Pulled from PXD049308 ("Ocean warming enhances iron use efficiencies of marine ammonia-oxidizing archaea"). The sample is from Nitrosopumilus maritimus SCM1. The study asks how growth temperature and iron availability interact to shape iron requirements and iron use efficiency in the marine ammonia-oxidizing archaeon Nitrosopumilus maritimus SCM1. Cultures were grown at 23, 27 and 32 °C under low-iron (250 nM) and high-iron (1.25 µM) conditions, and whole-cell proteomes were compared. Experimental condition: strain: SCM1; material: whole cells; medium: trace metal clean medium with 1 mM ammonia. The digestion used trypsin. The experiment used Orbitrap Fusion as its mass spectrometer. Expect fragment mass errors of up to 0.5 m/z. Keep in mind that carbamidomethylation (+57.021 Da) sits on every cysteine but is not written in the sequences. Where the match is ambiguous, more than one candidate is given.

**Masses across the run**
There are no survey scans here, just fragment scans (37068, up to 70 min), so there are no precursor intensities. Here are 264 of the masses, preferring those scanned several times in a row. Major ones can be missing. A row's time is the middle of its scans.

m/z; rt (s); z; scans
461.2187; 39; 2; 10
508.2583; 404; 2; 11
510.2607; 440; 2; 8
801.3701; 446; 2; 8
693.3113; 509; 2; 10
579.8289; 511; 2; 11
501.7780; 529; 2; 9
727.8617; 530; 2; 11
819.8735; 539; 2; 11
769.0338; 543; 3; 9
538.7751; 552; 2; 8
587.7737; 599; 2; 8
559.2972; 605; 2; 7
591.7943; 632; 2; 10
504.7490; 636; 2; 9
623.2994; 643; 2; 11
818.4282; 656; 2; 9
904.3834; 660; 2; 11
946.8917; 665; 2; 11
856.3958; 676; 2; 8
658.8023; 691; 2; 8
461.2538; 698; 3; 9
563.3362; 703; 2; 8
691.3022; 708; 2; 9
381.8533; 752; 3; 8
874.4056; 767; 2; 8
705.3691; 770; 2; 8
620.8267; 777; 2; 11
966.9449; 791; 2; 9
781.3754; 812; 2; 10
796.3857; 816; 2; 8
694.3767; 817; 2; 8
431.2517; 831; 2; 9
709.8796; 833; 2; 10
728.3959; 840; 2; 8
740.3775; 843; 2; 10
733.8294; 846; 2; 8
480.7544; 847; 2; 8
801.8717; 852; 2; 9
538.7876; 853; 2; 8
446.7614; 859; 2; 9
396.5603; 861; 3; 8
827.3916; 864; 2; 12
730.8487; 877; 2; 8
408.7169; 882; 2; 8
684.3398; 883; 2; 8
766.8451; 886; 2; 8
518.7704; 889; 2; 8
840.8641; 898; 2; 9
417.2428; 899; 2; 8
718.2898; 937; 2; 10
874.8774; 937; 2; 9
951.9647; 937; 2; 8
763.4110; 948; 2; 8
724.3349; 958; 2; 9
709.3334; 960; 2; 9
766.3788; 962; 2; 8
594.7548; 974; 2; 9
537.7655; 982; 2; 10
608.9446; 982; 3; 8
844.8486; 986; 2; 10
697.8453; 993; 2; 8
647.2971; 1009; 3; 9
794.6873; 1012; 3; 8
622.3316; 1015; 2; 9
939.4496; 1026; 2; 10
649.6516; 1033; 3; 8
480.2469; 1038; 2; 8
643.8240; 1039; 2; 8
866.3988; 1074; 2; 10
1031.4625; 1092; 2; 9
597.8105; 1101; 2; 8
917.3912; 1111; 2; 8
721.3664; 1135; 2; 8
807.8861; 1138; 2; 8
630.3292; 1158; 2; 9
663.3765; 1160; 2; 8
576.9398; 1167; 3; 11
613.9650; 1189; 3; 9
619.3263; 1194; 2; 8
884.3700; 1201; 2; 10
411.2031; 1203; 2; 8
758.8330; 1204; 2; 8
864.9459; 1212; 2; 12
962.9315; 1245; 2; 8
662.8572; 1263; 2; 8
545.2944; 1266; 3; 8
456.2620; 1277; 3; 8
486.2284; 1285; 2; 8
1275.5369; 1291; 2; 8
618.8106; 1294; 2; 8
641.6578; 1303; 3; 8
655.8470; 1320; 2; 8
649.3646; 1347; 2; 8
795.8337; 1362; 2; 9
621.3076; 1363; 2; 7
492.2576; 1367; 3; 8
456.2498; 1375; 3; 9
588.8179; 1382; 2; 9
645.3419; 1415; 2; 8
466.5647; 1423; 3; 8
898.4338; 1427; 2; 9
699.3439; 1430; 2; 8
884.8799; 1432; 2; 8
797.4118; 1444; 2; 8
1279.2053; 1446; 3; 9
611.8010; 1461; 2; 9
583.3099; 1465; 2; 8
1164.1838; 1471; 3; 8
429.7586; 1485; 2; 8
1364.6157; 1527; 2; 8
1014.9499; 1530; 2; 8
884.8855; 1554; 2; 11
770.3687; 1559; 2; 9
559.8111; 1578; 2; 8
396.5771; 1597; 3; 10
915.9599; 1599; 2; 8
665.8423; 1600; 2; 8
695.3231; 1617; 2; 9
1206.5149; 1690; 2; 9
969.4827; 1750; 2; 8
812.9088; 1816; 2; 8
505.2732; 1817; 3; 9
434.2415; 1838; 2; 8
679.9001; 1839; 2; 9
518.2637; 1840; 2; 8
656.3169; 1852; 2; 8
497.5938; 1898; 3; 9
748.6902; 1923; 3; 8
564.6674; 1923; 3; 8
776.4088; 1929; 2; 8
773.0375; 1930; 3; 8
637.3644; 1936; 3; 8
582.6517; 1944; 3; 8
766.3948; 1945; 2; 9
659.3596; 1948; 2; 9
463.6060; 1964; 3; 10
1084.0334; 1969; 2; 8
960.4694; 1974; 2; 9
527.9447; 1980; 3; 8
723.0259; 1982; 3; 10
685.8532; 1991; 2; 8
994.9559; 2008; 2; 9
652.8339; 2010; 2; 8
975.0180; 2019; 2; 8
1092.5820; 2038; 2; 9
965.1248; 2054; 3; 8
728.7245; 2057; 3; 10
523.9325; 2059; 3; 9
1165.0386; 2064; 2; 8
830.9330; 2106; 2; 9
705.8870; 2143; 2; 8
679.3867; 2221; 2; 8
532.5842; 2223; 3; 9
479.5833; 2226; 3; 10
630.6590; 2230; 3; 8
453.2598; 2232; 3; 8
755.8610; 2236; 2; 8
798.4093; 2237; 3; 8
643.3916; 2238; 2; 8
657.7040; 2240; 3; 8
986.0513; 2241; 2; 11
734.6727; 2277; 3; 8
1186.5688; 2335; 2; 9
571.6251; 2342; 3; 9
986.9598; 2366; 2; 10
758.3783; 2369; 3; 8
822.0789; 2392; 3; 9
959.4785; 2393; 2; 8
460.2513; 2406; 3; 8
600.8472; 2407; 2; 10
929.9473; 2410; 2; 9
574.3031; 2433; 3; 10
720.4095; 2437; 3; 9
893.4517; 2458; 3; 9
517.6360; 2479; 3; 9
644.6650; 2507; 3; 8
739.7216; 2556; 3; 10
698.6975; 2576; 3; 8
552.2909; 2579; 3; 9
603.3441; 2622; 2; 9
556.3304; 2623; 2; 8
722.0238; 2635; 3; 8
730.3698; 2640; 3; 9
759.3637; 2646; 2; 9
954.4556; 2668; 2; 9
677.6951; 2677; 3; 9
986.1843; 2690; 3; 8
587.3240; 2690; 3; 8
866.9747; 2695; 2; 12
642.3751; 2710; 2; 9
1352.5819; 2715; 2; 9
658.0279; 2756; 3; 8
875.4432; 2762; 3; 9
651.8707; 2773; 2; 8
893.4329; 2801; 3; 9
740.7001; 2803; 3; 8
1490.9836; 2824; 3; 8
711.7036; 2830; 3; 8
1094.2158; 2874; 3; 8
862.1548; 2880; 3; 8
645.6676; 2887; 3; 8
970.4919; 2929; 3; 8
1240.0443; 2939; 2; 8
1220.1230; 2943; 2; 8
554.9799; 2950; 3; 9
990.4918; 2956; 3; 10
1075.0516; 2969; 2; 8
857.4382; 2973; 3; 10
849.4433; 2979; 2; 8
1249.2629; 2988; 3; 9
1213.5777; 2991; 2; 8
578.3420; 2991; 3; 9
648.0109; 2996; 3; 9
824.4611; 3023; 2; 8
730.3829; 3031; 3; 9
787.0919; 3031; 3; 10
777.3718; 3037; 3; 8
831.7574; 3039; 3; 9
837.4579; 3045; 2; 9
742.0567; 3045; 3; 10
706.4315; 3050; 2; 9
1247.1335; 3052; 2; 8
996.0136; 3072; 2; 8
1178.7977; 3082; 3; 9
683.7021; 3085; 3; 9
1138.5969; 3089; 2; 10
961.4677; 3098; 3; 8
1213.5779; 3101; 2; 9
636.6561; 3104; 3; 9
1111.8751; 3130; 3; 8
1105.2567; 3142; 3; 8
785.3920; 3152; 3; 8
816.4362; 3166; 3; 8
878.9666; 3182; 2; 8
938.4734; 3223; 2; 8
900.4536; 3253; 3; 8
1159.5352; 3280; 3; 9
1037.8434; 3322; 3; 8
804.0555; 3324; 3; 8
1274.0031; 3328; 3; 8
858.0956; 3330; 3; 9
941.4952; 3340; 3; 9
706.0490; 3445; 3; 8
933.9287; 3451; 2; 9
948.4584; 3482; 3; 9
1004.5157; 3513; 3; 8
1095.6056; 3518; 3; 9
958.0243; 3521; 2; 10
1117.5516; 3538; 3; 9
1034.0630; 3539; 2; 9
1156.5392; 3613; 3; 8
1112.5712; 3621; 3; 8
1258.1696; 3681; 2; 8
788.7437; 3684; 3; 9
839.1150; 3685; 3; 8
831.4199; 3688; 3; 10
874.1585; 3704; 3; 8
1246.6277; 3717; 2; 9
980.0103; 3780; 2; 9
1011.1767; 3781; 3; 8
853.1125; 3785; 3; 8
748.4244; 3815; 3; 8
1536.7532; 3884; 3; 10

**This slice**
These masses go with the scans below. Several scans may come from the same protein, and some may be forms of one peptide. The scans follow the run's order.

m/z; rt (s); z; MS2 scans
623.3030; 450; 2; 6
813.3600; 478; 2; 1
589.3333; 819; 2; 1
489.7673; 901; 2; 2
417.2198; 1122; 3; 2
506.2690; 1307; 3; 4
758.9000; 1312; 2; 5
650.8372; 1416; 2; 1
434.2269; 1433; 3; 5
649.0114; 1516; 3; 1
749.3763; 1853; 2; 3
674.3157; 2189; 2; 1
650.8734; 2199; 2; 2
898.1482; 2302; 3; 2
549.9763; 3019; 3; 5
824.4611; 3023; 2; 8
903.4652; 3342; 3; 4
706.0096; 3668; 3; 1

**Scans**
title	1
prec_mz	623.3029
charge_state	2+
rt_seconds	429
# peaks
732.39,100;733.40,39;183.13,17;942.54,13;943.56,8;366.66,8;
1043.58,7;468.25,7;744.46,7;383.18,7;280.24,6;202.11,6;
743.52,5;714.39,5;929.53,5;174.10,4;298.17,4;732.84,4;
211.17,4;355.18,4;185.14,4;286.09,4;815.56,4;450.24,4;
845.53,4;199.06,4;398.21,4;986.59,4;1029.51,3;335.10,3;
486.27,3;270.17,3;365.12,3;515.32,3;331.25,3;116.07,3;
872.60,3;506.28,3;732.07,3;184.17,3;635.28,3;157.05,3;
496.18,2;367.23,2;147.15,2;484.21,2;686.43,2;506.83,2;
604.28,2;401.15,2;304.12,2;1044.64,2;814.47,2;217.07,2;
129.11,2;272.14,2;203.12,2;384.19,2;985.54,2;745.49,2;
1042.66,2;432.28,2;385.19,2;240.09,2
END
Hits:
1) ESSPIPGQDSTK (0.99)
From: NADH dehydrogenase (Ubiquinone) 30 kDa subunit (Nmar_0278, A9A346)
Fragment ions: y1 +K at 147.15; y4 +DST at 450.24; y6 +GQ at 635.28; y7 +P at 732.39; y8 +I at 845.53; y9 +P at 942.54; y10 +S at 1029.51; y10(2+) at 515.32; b2 +ES at 217.07; b3 +S at 304.12; b4 +P at 401.15; y1-H2O at 129.11; y4-H2O at 432.28; y7-H2O at 714.39; b2-H2O at 199.06; b3-H2O at 286.09; b4-H2O at 383.18; a5 at 486.27; y9 M+1 at 943.56

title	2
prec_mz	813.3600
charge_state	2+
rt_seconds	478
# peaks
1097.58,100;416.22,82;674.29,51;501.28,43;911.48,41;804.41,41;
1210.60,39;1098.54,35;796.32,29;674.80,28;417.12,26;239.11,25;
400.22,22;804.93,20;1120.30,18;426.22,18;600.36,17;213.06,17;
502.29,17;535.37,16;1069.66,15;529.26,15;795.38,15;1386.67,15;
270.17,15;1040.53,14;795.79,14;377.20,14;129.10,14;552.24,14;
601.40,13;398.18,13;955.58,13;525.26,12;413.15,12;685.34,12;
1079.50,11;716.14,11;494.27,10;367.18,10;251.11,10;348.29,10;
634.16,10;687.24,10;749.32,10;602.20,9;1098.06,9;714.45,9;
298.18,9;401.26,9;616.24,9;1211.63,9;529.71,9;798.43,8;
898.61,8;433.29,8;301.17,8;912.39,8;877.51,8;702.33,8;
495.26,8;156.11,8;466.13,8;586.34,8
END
Hits:
1) YDHIGEGGYQETEK (0.99)
From: Redoxin domain protein (Nmar_0817, A9A5K2)
Fragment ions: y3 +TEK at 377.20; y8 at 911.48; y9 +E at 1040.53; y10 +G at 1097.58; y11 +I at 1210.60; y12(2+) +H at 674.29; b3 +YDH at 416.22; b4 +I at 529.26; b5 +G at 586.34; y1-H2O at 129.10; y10-H2O at 1079.50; b3-H2O at 398.18; a2 at 251.11; a4 at 501.28; parent-H2O(2+) at 804.41; b3 M+1 at 417.12; y8 M+1 at 912.39; y11 M+1 at 1211.63

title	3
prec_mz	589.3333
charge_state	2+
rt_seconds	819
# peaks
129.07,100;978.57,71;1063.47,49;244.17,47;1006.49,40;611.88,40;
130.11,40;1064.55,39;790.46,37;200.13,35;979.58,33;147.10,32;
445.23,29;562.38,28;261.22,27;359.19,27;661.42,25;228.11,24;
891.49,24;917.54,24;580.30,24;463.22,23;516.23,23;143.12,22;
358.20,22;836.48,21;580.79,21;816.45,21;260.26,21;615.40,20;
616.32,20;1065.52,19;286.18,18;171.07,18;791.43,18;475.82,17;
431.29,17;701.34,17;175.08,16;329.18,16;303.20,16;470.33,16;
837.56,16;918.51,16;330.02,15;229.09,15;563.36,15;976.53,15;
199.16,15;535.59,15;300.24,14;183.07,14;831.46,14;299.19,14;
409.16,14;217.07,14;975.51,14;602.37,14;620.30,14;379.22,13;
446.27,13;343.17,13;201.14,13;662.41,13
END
Hits:
1) AKFDNATAVLK (0.99)
From: DUF432 domain-containing protein (Nmar_0972, A9A3D6)
Fragment ions: y1 +K at 147.10; y2 +L at 260.26; y3 +V at 359.19; y6 +ATA at 602.37; y8 +DN at 831.46; y9 +F at 978.57; b2 +AK at 200.13; y1-H2O at 129.07; b2-NH3 at 183.07; b3-H2O at 329.18; b4-NH3 at 445.23; parent-H2O(2+) at 580.30; y9 M+1 at 979.58

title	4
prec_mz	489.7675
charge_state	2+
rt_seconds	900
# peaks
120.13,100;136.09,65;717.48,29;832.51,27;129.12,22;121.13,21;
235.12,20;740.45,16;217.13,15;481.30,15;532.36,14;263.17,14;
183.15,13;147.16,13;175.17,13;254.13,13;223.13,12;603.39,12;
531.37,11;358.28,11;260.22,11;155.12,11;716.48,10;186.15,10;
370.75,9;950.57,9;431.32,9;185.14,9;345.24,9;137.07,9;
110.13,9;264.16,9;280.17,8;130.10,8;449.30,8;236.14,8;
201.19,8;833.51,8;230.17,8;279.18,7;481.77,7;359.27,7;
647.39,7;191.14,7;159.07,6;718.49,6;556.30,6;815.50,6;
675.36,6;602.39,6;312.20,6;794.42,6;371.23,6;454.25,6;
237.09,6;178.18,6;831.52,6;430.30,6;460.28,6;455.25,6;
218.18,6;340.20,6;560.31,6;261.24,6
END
Against scan 3, this peptide measures about 199.13 Da lighter. The peaks in common include scan 3's y1, y2 and y8.
Hits:
1) FDNATAVLK (0.99)
From: DUF432 domain-containing protein (Nmar_0972, A9A3D6)
Fragment ions: y1 +K at 147.16; y2 +L at 260.22; y5 +TAV at 531.37; y7 +NA at 716.48; y8 +D at 831.52; b2 +FD at 263.17; b8 at 832.51; y1-H2O at 129.12; b8-NH3 at 815.50; a2 at 235.12; b8 M+1 at 833.51

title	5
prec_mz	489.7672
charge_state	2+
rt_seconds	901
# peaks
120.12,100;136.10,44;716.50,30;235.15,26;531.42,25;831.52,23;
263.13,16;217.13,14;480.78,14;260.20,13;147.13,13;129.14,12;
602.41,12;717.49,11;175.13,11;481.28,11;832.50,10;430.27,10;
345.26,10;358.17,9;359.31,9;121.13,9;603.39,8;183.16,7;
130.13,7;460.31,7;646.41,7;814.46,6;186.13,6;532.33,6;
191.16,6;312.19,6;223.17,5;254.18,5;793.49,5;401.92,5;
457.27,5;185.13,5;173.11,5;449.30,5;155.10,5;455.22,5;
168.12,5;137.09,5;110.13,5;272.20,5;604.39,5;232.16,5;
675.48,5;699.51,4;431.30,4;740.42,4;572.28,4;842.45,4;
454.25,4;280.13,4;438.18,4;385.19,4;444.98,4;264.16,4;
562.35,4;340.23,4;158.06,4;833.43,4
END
Same precursor as scan 4 and at about the same time. Recurring here: scan 4's b2, b8, y1, y2, y5, y7 and y8.
Hits:
1) FDNATAVLK (0.99)
From: DUF432 domain-containing protein (Nmar_0972, A9A3D6)
Fragment ions: y1 +K at 147.13; y2 +L at 260.20; y3 +V at 359.31; y5 +TA at 531.42; y6 +A at 602.41; y7 +N at 716.50; y8 +D at 831.52; b2 +FD at 263.13; b8 at 832.50; y1-H2O at 129.14; y7-NH3 at 699.51; a2 at 235.15; y4 or b4-H2O at 430.27; parent-H2O(2+) at 480.78; y7 M+1 at 717.49; b8 M+1 at 833.43

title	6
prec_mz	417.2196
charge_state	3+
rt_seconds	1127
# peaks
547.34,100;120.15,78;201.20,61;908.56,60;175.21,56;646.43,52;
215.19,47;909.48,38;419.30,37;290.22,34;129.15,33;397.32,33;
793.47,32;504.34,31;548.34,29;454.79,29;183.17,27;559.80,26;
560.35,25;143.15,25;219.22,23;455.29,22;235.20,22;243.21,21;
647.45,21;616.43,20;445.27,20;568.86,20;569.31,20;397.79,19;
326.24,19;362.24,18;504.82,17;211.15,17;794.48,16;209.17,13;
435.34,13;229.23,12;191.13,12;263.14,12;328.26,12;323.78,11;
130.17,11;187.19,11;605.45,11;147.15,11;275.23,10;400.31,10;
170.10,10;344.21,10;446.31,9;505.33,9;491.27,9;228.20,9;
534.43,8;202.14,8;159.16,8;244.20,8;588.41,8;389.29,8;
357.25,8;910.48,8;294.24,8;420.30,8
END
Hits:
1) IEVDFVKEDR (0.99)
From: NADH dehydrogenase (Ubiquinone) 30 kDa subunit (Nmar_0278, A9A346)
Fragment ions: y1 +R at 175.21; y2 +D at 290.22; y3 +E at 419.30; y4 +K at 547.34; y5 +V at 646.43; y5(2+) at 323.78; y6 +F at 793.47; y6(2+) at 397.32; y7 +D at 908.56; y7(2+) at 454.79; y8(2+) +V at 504.34; y9(2+) +E at 568.86; b2 +IE at 243.21; a2 at 215.19; Imm-F at 120.15; y3 M+1 at 420.30; y4 M+1 at 548.34; y5 M+1 at 647.45; y6 M+1 at 794.48; y7 M+1 at 909.48

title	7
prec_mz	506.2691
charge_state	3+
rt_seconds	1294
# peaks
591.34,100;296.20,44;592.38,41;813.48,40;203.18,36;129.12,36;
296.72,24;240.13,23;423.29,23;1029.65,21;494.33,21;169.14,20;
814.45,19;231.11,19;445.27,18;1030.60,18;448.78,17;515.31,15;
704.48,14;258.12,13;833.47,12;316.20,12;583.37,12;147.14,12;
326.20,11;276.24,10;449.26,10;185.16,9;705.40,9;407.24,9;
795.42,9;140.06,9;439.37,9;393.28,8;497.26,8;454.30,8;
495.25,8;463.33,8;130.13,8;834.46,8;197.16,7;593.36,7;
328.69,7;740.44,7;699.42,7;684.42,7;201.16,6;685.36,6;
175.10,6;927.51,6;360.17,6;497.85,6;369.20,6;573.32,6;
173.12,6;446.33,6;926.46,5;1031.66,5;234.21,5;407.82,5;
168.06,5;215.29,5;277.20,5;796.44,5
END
Hits:
1) TEEKPVELPAFEK (0.99)
From: NADH dehydrogenase (Ubiquinone) 30 kDa subunit (Nmar_0278, A9A346)
Fragment ions: y1 +K at 147.14; y2 +E at 276.24; y3 +F at 423.29; y4 +A at 494.33; y5 +P at 591.34; y5(2+) at 296.20; y6 +L at 704.48; y7 +E at 833.47; y9 +PV at 1029.65; y9(2+) at 515.31; b2 +TE at 231.11; b3 +E at 360.17; b6 +KPV at 684.42; b7 +E at 813.48; b7(2+) at 407.24; b8 +L at 926.46; y1-H2O at 129.12; y2-H2O at 258.12; y5-H2O at 573.32; y12-H2O(2+) at 699.42; b7-H2O at 795.42; a2 at 203.18; y4 M+1 at 495.25; y5 M+1 at 592.38; b7 M+1 at 814.45; y7 M+1 at 834.46

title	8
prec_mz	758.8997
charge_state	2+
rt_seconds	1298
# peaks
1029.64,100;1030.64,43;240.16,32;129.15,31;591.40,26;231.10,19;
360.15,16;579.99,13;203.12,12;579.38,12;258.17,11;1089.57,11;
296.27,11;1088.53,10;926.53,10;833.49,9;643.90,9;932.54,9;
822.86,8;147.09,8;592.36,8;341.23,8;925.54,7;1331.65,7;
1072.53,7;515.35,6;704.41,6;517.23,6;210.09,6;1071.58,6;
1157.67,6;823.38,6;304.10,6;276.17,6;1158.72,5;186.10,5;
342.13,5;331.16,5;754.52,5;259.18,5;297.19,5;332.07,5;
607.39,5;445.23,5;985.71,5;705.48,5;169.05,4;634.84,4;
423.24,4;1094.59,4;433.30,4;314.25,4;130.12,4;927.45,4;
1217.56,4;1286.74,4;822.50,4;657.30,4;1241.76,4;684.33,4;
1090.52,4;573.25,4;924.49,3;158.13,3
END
Same neutral mass as scan 7, in a different charge state and at about the same time. Shared peaks include that scan's y1, y2, y3, y5, y6, y7, y9 and y9(2+).
Hits:
1) TEEKPVELPAFEK (0.99)
From: NADH dehydrogenase (Ubiquinone) 30 kDa subunit (Nmar_0278, A9A346)
Fragment ions: y1 +K at 147.09; y2 +E at 276.17; y3 +F at 423.24; y5 +PA at 591.40; y6 +L at 704.41; y7 +E at 833.49; y8 +V at 932.54; y9 +P at 1029.64; y9(2+) at 515.35; y10 +K at 1157.67; y10(2+) at 579.38; y11 +E at 1286.74; y11(2+) at 643.90; b2 +TE at 231.10; b3 +E at 360.15; b6 +KPV at 684.33; b8 +EL at 926.53; b10 +PA at 1094.59; b11 +F at 1241.76; y1-H2O at 129.15; y2-H2O at 258.17; y5-H2O at 573.25; a2 at 203.12; y5 M+1 at 592.36; b8 M+1 at 927.45; y9 M+1 at 1030.64; y10 M+1 at 1158.72

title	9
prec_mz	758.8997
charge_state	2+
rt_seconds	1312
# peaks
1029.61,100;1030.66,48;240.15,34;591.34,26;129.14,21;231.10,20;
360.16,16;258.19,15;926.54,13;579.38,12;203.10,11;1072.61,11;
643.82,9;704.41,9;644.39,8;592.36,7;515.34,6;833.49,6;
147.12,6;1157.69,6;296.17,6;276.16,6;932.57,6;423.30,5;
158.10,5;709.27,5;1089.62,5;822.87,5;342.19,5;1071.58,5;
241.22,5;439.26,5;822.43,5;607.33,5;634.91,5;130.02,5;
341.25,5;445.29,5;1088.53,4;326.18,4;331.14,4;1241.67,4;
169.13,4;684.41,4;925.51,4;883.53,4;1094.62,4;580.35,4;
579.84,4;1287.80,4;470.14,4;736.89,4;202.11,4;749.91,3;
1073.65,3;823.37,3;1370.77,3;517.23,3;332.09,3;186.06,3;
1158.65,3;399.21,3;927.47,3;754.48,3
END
The same precursor as scan 8 and at about the same time. The peaks in common include scan 8's y6, y7, y8, y9, y9(2+), y10, y10(2+) and y11(2+).
Hits:
1) TEEKPVELPAFEK (0.99)
From: NADH dehydrogenase (Ubiquinone) 30 kDa subunit (Nmar_0278, A9A346)
Fragment ions: y1 +K at 147.12; y2 +E at 276.16; y3 +F at 423.30; y5 +PA at 591.34; y6 +L at 704.41; y7 +E at 833.49; y8 +V at 932.57; y9 +P at 1029.61; y9(2+) at 515.34; y10 +K at 1157.69; y10(2+) at 579.38; y11(2+) +E at 643.82; b2 +TE at 231.10; b3 +E at 360.16; b6 +KPV at 684.41; b8 +EL at 926.54; b10 +PA at 1094.62; b11 +F at 1241.67; b12 +E at 1370.77; y1-H2O at 129.14; y2-H2O at 258.19; b3-H2O at 342.19; a2 at 203.10; parent-H2O(2+) at 749.91; y5 M+1 at 592.36; b8 M+1 at 927.47; y9 M+1 at 1030.66; y10 M+1 at 1158.65

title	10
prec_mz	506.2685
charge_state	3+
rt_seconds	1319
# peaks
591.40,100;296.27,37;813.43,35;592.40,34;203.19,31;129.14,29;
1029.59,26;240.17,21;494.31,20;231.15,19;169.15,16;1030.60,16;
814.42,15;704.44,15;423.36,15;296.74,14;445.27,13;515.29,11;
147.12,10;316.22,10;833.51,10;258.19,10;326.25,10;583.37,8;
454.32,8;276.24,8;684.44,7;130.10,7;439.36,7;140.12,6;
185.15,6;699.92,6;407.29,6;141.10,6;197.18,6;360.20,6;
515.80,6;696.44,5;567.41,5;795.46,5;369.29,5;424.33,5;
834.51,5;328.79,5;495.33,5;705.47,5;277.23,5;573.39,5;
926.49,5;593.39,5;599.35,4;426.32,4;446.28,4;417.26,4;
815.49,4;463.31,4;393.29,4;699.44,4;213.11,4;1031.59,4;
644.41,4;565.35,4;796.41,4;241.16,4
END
Same neutral mass as scan 8, in a different charge state and at about the same time. The peaks in common include that scan's y1, y2, y3, y5, y6, y7, y9 and y9(2+).
Hits:
1) TEEKPVELPAFEK (0.99)
From: NADH dehydrogenase (Ubiquinone) 30 kDa subunit (Nmar_0278, A9A346)
Fragment ions: y1 +K at 147.12; y2 +E at 276.24; y3 +F at 423.36; y4 +A at 494.31; y5 +P at 591.40; y5(2+) at 296.27; y6 +L at 704.44; y7 +E at 833.51; y7(2+) at 417.26; y9 +PV at 1029.59; y9(2+) at 515.29; b2 +TE at 231.15; b3 +E at 360.20; b6 +KPV at 684.44; b7 +E at 813.43; b7(2+) at 407.29; b8 +L at 926.49; y1-H2O at 129.14; y2-H2O at 258.19; y5-H2O at 573.39; b2-H2O at 213.11; b5-H2O at 567.41; b7-H2O at 795.46; a2 at 203.19; y3 M+1 at 424.33; y4 M+1 at 495.33; y5 M+1 at 592.40; y6 M+1 at 705.47; b7 M+1 at 814.42; y7 M+1 at 834.51; y9 M+1 at 1030.60

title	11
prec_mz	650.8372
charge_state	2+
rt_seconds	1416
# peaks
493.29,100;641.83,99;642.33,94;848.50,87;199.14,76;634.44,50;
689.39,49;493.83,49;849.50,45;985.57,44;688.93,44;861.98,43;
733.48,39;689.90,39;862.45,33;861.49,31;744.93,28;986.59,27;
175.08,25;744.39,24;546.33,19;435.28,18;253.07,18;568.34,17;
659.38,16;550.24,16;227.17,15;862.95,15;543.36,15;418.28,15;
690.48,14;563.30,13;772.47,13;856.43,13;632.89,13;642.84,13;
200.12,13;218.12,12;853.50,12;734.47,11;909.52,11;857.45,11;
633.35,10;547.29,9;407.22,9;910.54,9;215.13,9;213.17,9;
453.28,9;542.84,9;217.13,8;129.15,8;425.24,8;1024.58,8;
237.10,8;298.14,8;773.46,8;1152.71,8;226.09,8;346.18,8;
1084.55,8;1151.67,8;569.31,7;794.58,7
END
Hits:
1) ESVHDVAQFIR (0.99)
From: NADH dehydrogenase (Ubiquinone) 30 kDa subunit (Nmar_0278, A9A346)
Fragment ions: y1 +R at 175.08; y4 +QFI at 563.30; y5 +A at 634.44; y6 +V at 733.48; y7 +D at 848.50; y8 +H at 985.57; y8(2+) at 493.29; y9 +V at 1084.55; y9(2+) at 542.84; b2 +ES at 217.13; b4 +VH at 453.28; b5 +D at 568.34; y3-NH3 at 418.28; y4-NH3 at 546.33; b2-H2O at 199.14; b3-H2O at 298.14; b5-H2O at 550.24; y3 or b4-H2O at 435.28; parent-H2O(2+) at 641.83; y4-NH3 M+1 at 547.29; b5 M+1 at 569.31; y6 M+1 at 734.47; y7 M+1 at 849.50; y8 M+1 at 986.59

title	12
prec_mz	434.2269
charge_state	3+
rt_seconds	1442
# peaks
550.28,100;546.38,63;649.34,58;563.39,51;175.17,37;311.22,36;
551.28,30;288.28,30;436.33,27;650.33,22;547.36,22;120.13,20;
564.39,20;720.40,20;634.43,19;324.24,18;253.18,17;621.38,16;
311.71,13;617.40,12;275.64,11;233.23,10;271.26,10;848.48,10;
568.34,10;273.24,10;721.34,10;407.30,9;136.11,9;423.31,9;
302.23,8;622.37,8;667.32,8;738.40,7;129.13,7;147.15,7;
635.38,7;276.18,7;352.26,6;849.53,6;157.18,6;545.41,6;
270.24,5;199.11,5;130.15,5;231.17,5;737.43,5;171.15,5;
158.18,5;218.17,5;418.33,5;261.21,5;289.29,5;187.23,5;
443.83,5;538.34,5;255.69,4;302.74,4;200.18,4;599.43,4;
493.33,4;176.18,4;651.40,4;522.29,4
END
Same neutral mass as scan 11, in a different charge state and at about the same time. Recurring here: scan 11's b5, y1, y4, y5, y7 and y8(2+).
Hits:
1) ESVHDVAQFIR (0.99)
From: NADH dehydrogenase (Ubiquinone) 30 kDa subunit (Nmar_0278, A9A346)
Fragment ions: y1 +R at 175.17; y2 +I at 288.28; y4 +QF at 563.39; y5 +A at 634.43; y7 +DV at 848.48; y8(2+) +H at 493.33; b5 at 568.34; b6 +V at 667.32; b7 +A at 738.40; y1-H2O at 157.18; y2-H2O at 270.24; y2-NH3 at 271.26; y3-NH3 at 418.33; y4-H2O at 545.41; y4-NH3 at 546.38; y5-NH3 at 617.40; b2-H2O at 199.11; b5-H2O at 550.28; b5-H2O(2+) at 275.64; b6-H2O at 649.34; b7-H2O at 720.40; Imm-F at 120.13; y4-NH3 M+1 at 547.36; b5-H2O M+1 at 551.28; y4 M+1 at 564.39; y5 M+1 at 635.38; b6-H2O M+1 at 650.33; b7-H2O M+1 at 721.34; y7 M+1 at 849.53

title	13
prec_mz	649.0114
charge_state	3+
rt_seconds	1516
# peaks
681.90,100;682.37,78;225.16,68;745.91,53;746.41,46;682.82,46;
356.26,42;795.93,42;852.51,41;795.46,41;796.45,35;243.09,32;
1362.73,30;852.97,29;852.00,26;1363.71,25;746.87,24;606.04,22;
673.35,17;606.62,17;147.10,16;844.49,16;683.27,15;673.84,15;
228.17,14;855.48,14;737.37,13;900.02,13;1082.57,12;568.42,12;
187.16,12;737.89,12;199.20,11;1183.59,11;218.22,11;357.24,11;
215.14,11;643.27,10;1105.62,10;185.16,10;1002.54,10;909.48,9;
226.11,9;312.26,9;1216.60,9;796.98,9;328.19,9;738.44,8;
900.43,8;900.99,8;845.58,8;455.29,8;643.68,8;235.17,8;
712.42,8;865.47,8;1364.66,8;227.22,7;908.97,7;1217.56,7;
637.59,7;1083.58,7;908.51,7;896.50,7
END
Hits:
1) (ac)-SLLVKPCNFCNRPVAK (0.99)
From: Large ribosomal subunit protein eL24 (rpl24e, A9A2Z5)
Fragment ions: y1 +K at 147.10; y2 +A at 218.22; y7 at 844.49; y9 +NF at 1105.62; y11 +PC at 1362.73; y11(2+) at 681.90; y12(2+) +K at 745.91; y13(2+) +V at 795.46; y14(2+) +L at 852.00; y14(3+) at 568.42; y15(2+) +L at 908.97; y15(3+) at 606.04; b2 +(ac)-SL at 243.09; b3 +L at 356.26; b4 +V at 455.29; b4(2+) at 228.17; b15(2+) at 900.02; b2-H2O at 225.16; b14-H2O(2+) at 855.48; a2 at 215.14; a3 at 328.19; parent-H2O(3+) at 643.27; b3 M+1 at 357.24; y7 M+1 at 845.58; y11 M+1 at 1363.71

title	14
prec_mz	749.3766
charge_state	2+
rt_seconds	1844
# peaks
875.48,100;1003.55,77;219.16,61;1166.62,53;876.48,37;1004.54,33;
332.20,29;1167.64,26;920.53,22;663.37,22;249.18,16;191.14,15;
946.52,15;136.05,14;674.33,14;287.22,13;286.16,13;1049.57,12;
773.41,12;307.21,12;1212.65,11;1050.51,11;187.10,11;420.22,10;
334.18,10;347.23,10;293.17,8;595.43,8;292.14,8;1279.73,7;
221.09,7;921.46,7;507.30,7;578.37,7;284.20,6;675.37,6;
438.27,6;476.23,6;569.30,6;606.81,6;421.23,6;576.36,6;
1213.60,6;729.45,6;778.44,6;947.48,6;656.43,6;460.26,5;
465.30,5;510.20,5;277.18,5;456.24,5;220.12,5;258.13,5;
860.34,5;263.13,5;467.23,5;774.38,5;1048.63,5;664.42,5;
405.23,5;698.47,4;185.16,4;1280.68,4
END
Hits:
1) FALYGAPDSGVLCK (0.99)
From: DUF432 domain-containing protein (Nmar_0972, A9A3D6)
Fragment ions: y2 +CK at 307.21; y3 +L at 420.22; y5 +GV at 576.36; y6 +S at 663.37; y7 +D at 778.44; y8 +P at 875.48; y8(2+) at 438.27; y9 +A at 946.52; y10 +G at 1003.55; y11 +Y at 1166.62; y12 +L at 1279.73; b2 +FA at 219.16; b3 +L at 332.20; a2 at 191.14; a4 at 467.23; a6 at 595.43; Imm-Y at 136.05; y6 M+1 at 664.42; y8 M+1 at 876.48; y9 M+1 at 947.48; y10 M+1 at 1004.54; y11 M+1 at 1167.64; y12 M+1 at 1280.68

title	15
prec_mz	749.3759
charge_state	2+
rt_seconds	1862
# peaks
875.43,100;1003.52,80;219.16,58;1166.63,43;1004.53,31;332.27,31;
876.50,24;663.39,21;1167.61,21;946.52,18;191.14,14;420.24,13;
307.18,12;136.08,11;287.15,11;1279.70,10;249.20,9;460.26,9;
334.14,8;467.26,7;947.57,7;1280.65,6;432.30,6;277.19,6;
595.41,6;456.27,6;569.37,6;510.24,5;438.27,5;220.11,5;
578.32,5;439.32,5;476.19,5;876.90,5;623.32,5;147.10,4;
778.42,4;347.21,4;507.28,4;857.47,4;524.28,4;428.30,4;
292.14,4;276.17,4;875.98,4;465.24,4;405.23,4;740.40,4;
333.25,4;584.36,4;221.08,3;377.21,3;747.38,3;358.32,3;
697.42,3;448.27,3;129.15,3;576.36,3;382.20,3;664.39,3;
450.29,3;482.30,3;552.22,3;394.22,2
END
Same precursor as scan 14 and at about the same time. The peaks in common include that scan's y6, y7, y8, y8(2+), y9, y10, y11 and y12.
Hits:
1) FALYGAPDSGVLCK (0.99)
From: DUF432 domain-containing protein (Nmar_0972, A9A3D6)
Fragment ions: y1 +K at 147.10; y2 +C at 307.18; y3 +L at 420.24; y5 +GV at 576.36; y6 +S at 663.39; y7 +D at 778.42; y8 +P at 875.43; y8(2+) at 438.27; y9 +A at 946.52; y10 +G at 1003.52; y11 +Y at 1166.63; y12 +L at 1279.70; b2 +FA at 219.16; b3 +L at 332.27; b5 +YG at 552.22; b6 +A at 623.32; y1-H2O at 129.15; y8-H2O at 857.47; a2 at 191.14; a4 at 467.26; a5 at 524.28; a6 at 595.41; parent-H2O(2+) at 740.40; Imm-Y at 136.08; y6 M+1 at 664.39; y9 M+1 at 947.57; y10 M+1 at 1004.53; y11 M+1 at 1167.61; y12 M+1 at 1280.65

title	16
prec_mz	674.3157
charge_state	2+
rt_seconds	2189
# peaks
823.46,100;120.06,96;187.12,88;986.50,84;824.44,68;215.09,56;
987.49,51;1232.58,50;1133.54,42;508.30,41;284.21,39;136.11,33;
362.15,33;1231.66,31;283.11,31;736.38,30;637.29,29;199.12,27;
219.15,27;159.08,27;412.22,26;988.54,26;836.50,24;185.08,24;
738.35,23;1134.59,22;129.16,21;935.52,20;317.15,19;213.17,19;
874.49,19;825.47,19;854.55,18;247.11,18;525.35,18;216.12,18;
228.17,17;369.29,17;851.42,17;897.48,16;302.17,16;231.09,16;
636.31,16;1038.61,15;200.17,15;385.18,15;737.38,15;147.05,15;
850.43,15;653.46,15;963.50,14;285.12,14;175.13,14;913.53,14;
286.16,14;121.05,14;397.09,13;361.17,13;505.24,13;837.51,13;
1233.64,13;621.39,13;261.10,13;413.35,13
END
Hits:
1) DVFYSVEFGER (0.99)
From: NADH dehydrogenase (Ubiquinone) 30 kDa subunit (Nmar_0278, A9A346)
Fragment ions: y1 +R at 175.13; y3 +GE at 361.17; y4 +F at 508.30; y5 +E at 637.29; y6 +V at 736.38; y7 +S at 823.46; y7(2+) at 412.22; y8 +Y at 986.50; y9 +F at 1133.54; y10 +V at 1232.58; b2 +DV at 215.09; b3 +F at 362.15; b4 +Y at 525.35; a2 at 187.12; Imm-F at 120.06; Imm-Y at 136.11; y6 M+1 at 737.38; y7 M+1 at 824.44; y9 M+1 at 1134.59; y10 M+1 at 1233.64

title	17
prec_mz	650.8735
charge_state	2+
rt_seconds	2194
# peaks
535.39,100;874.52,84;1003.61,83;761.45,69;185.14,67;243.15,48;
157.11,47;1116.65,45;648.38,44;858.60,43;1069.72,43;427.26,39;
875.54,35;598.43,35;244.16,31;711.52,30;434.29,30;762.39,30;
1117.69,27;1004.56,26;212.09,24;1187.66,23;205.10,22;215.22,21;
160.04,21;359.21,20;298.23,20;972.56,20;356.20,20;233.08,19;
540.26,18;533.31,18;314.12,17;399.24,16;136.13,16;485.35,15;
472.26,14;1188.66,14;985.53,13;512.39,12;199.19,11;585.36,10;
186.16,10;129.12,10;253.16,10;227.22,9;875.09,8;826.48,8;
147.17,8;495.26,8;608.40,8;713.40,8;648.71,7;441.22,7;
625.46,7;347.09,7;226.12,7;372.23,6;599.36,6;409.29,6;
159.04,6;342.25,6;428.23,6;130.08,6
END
Hits:
1) LALELIDVSAEK (0.99)
From: DUF432 domain-containing protein (Nmar_0972, A9A3D6)
Fragment ions: y1 +K at 147.17; y3 +AE at 347.09; y4 +S at 434.29; y5 +V at 533.31; y6 +D at 648.38; y7 +I at 761.45; y8 +L at 874.52; y9 +E at 1003.61; y10 +L at 1116.65; y11 +A at 1187.66; b2 +LA at 185.14; b3 +L at 298.23; b4 +E at 427.26; b5 +L at 540.26; y1-H2O at 129.12; y7-H2O(2+) at 372.23; y9-H2O at 985.53; y11-H2O(2+) at 585.36; b4-H2O at 409.29; a2 at 157.11; a4 at 399.24; a5 at 512.39; a6 at 625.46; b4 M+1 at 428.23; y7 M+1 at 762.39; y9 M+1 at 1004.56; y10 M+1 at 1117.69; y11 M+1 at 1188.66

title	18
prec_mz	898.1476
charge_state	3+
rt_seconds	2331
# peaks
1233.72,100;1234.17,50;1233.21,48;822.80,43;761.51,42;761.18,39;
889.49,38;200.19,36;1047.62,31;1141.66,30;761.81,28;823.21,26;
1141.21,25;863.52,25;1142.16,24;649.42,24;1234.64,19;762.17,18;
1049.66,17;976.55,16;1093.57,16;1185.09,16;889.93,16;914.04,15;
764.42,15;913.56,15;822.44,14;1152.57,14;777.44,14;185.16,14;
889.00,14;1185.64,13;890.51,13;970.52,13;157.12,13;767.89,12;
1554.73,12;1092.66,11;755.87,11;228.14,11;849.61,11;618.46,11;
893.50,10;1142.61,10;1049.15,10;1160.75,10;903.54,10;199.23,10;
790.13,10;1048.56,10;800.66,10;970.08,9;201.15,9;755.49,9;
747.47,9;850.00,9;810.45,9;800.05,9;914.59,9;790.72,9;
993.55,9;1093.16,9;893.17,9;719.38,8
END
Hits:
1) NIPSPSGTIQVEICPIRPLNYPAR (0.90)
From: DUF432 domain-containing protein (Nmar_0972, A9A3D6)
Fragment ions: y13(2+) at 800.05; y14(2+) +V at 849.61; y15(2+) +Q at 913.56; y16(2+) +I at 970.52; y18(2+) +GT at 1049.15; y19(2+) +S at 1092.66; y20(2+) +P at 1141.21; y20(3+) at 761.51; y21(2+) +S at 1185.09; y22(2+) +P at 1233.21; y22(3+) at 822.80; b2 +NI at 228.14; y1-H2O at 157.12; a2 at 200.19

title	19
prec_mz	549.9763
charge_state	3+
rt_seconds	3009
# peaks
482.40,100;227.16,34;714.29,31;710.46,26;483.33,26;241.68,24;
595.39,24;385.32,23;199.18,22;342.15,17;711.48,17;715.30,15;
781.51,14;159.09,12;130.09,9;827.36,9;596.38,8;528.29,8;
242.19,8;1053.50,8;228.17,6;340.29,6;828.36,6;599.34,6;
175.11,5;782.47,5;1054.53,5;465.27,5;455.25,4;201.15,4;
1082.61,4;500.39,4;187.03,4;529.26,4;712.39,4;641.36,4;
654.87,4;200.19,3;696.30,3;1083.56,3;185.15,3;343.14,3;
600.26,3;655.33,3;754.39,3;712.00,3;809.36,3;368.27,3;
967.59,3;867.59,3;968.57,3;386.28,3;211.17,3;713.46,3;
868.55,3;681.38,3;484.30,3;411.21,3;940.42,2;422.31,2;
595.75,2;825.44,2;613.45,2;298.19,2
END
Hits:
1) LLLPEDWADLPPLR (0.99)
From: NADH dehydrogenase (Ubiquinone) 30 kDa subunit (Nmar_0278, A9A346)
Fragment ions: y1 +R at 175.11; y3 +PL at 385.32; y4 +P at 482.40; y4(2+) at 241.68; y5 +L at 595.39; y5(2+) at 298.19; y6 +D at 710.46; y7 +A at 781.51; y8 +W at 967.59; y9 +D at 1082.61; y11(2+) +PE at 654.87; b2 +LL at 227.16; b3 +L at 340.29; b6 +PED at 681.38; b7 +W at 867.59; b9 +AD at 1053.50; y3-NH3 at 368.27; y4-NH3 at 465.27; a2 at 199.18; Imm-W at 159.09; y3 M+1 at 386.28; y4 M+1 at 483.33; y7 M+1 at 782.47; b9 M+1 at 1054.53; y9 M+1 at 1083.56

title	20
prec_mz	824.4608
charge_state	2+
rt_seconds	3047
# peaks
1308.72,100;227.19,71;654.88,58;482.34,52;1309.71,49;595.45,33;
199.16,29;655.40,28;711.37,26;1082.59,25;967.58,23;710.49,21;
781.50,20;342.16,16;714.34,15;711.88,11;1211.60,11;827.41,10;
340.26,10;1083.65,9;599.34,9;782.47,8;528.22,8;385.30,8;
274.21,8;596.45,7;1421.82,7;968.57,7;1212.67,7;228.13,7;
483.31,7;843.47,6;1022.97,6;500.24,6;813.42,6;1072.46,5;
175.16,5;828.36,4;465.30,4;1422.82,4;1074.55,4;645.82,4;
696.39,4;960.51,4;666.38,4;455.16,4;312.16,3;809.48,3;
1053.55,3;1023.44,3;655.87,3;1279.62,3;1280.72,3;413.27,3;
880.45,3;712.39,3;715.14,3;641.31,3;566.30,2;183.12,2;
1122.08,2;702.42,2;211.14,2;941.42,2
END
Same neutral mass as scan 19, in a different charge state. Shared peaks include that scan's y3, y4, y5, y6, y7, y8, y9 and y11(2+).
Hits:
1) LLLPEDWADLPPLR (0.99)
From: NADH dehydrogenase (Ubiquinone) 30 kDa subunit (Nmar_0278, A9A346)
Fragment ions: y1 +R at 175.16; y3 +PL at 385.30; y4 +P at 482.34; y5 +L at 595.45; y6 +D at 710.49; y7 +A at 781.50; y8 +W at 967.58; y9 +D at 1082.59; y10 +E at 1211.60; y11 +P at 1308.72; y11(2+) at 654.88; y12 +L at 1421.82; y12(2+) at 711.37; b2 +LL at 227.19; b3 +L at 340.26; b5 +PE at 566.30; b9 at 1053.55; y4-NH3 at 465.30; y12-H2O(2+) at 702.42; a2 at 199.16; y4 M+1 at 483.31; y5 M+1 at 596.45; y7 M+1 at 782.47; y8 M+1 at 968.57; y9 M+1 at 1083.65; y10 M+1 at 1212.67; y11 M+1 at 1309.71; y12 M+1 at 1422.82

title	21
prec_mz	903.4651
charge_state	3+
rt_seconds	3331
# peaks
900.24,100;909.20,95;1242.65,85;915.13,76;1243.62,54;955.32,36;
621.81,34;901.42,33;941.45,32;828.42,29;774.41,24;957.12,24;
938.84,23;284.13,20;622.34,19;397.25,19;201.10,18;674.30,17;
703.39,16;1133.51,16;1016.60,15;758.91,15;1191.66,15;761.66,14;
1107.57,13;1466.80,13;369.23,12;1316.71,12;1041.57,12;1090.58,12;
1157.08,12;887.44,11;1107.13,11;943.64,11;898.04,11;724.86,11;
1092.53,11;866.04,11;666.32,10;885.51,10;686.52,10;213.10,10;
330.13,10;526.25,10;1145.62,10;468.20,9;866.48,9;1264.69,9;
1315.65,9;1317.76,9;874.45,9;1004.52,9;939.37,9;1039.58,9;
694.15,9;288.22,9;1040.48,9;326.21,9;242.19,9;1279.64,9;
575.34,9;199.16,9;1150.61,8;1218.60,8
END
Hits:
1) APDLVGIAHYLNTTPEELAQEIEGK (0.99)
From: Redoxin domain protein (Nmar_0817, A9A5K2)
Fragment ions: y5 at 575.34; y5(2+) at 288.22; y6 +Q at 703.39; y7 +A at 774.41; y8 +L at 887.44; y9 +E at 1016.60; y10 +E at 1145.62; y11 +P at 1242.65; y11(2+) at 621.81; y20(2+) at 1107.13; y21(2+) +V at 1157.08; b3 +APD at 284.13; b4 +L at 397.25; b7 +VGI at 666.32; b9 +AH at 874.45; b11 +YL at 1150.61; b12 +N at 1264.69; b14 +TT at 1466.80; y16-H2O(2+) at 909.20; b14-H2O(2+) at 724.86; a4 or b8(2+) at 369.23; y11 M+1 at 1243.62

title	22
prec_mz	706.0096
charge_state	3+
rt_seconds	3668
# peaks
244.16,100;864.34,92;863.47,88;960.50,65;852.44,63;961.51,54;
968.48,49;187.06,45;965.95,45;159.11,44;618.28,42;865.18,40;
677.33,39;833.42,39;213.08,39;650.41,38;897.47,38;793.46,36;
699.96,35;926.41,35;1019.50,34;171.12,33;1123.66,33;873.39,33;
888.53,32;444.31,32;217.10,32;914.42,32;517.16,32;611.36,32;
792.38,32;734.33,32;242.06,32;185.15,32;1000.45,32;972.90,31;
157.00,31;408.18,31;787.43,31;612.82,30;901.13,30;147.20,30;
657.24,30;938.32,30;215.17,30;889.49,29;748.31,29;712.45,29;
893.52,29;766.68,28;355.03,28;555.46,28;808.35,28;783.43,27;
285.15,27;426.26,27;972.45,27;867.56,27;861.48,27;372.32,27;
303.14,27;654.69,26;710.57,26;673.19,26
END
Hits:
1) IQTDWQESTTYEISSTVK (0.90)
From: DUF432 domain-containing protein (Nmar_0972, A9A3D6)
Fragment ions: y1 +K at 147.20; y8 at 926.41; y12(2+) at 673.19; y16(2+) at 938.32; b2 +IQ at 242.06; b11(2+) at 677.33; parent-H2O(3+) at 699.96; Imm-W at 159.11

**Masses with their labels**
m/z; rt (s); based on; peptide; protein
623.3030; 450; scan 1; ESSPIPGQDSTK; NADH dehydrogenase (Ubiquinone) 30 kDa subunit (A9A346)
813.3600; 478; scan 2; YDHIGEGGYQETEK; Redoxin domain protein (A9A5K2)
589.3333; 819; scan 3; AKFDNATAVLK; DUF432 domain-containing protein (A9A3D6)
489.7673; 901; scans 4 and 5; FDNATAVLK; DUF432 domain-containing protein (A9A3D6)
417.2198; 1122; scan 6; IEVDFVKEDR; NADH dehydrogenase (Ubiquinone) 30 kDa subunit (A9A346)
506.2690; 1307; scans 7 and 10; TEEKPVELPAFEK; NADH dehydrogenase (Ubiquinone) 30 kDa subunit (A9A346)
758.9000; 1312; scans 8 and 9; TEEKPVELPAFEK; NADH dehydrogenase (Ubiquinone) 30 kDa subunit (A9A346)
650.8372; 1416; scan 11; ESVHDVAQFIR; NADH dehydrogenase (Ubiquinone) 30 kDa subunit (A9A346)
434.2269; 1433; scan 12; ESVHDVAQFIR; NADH dehydrogenase (Ubiquinone) 30 kDa subunit (A9A346)
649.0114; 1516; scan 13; (ac)-SLLVKPCNFCNRPVAK; rpl24e
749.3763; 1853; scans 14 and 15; FALYGAPDSGVLCK; DUF432 domain-containing protein (A9A3D6)
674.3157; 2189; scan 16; DVFYSVEFGER; NADH dehydrogenase (Ubiquinone) 30 kDa subunit (A9A346)
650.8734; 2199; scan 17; LALELIDVSAEK; DUF432 domain-containing protein (A9A3D6)
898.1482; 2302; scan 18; NIPSPSGTIQVEICPIRPLNYPAR; DUF432 domain-containing protein (A9A3D6)
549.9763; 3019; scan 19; LLLPEDWADLPPLR; NADH dehydrogenase (Ubiquinone) 30 kDa subunit (A9A346)
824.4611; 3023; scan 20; LLLPEDWADLPPLR; NADH dehydrogenase (Ubiquinone) 30 kDa subunit (A9A346)
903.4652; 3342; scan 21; APDLVGIAHYLNTTPEELAQEIEGK; Redoxin domain protein (A9A5K2)
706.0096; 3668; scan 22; IQTDWQESTTYEISSTVK; DUF432 domain-containing protein (A9A3D6)

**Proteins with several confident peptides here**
- Scans 1, 6, 7, 8, 9, 10, 11, 12, 16, 19 and 20: 6 peptides of NADH dehydrogenase (Ubiquinone) 30 kDa subunit (Nmar_0278, A9A346). These scans cover residues 30-42, 56-65, 73-83, 133-144, 150-160 and 179-192 of its 200 residues.
- Scans 2 and 21: 2 peptides of Redoxin domain protein (Nmar_0817, A9A5K2). These scans cover residues 56-80 and 176-189 of its 369 residues.
- Scans 3, 4, 5, 14, 15, 17, 18 and 22: 6 peptides of DUF432 domain-containing protein (Nmar_0972, A9A3D6). These scans cover residues 63-86, 142-155, 209-219 and 222-251 of its 258 residues.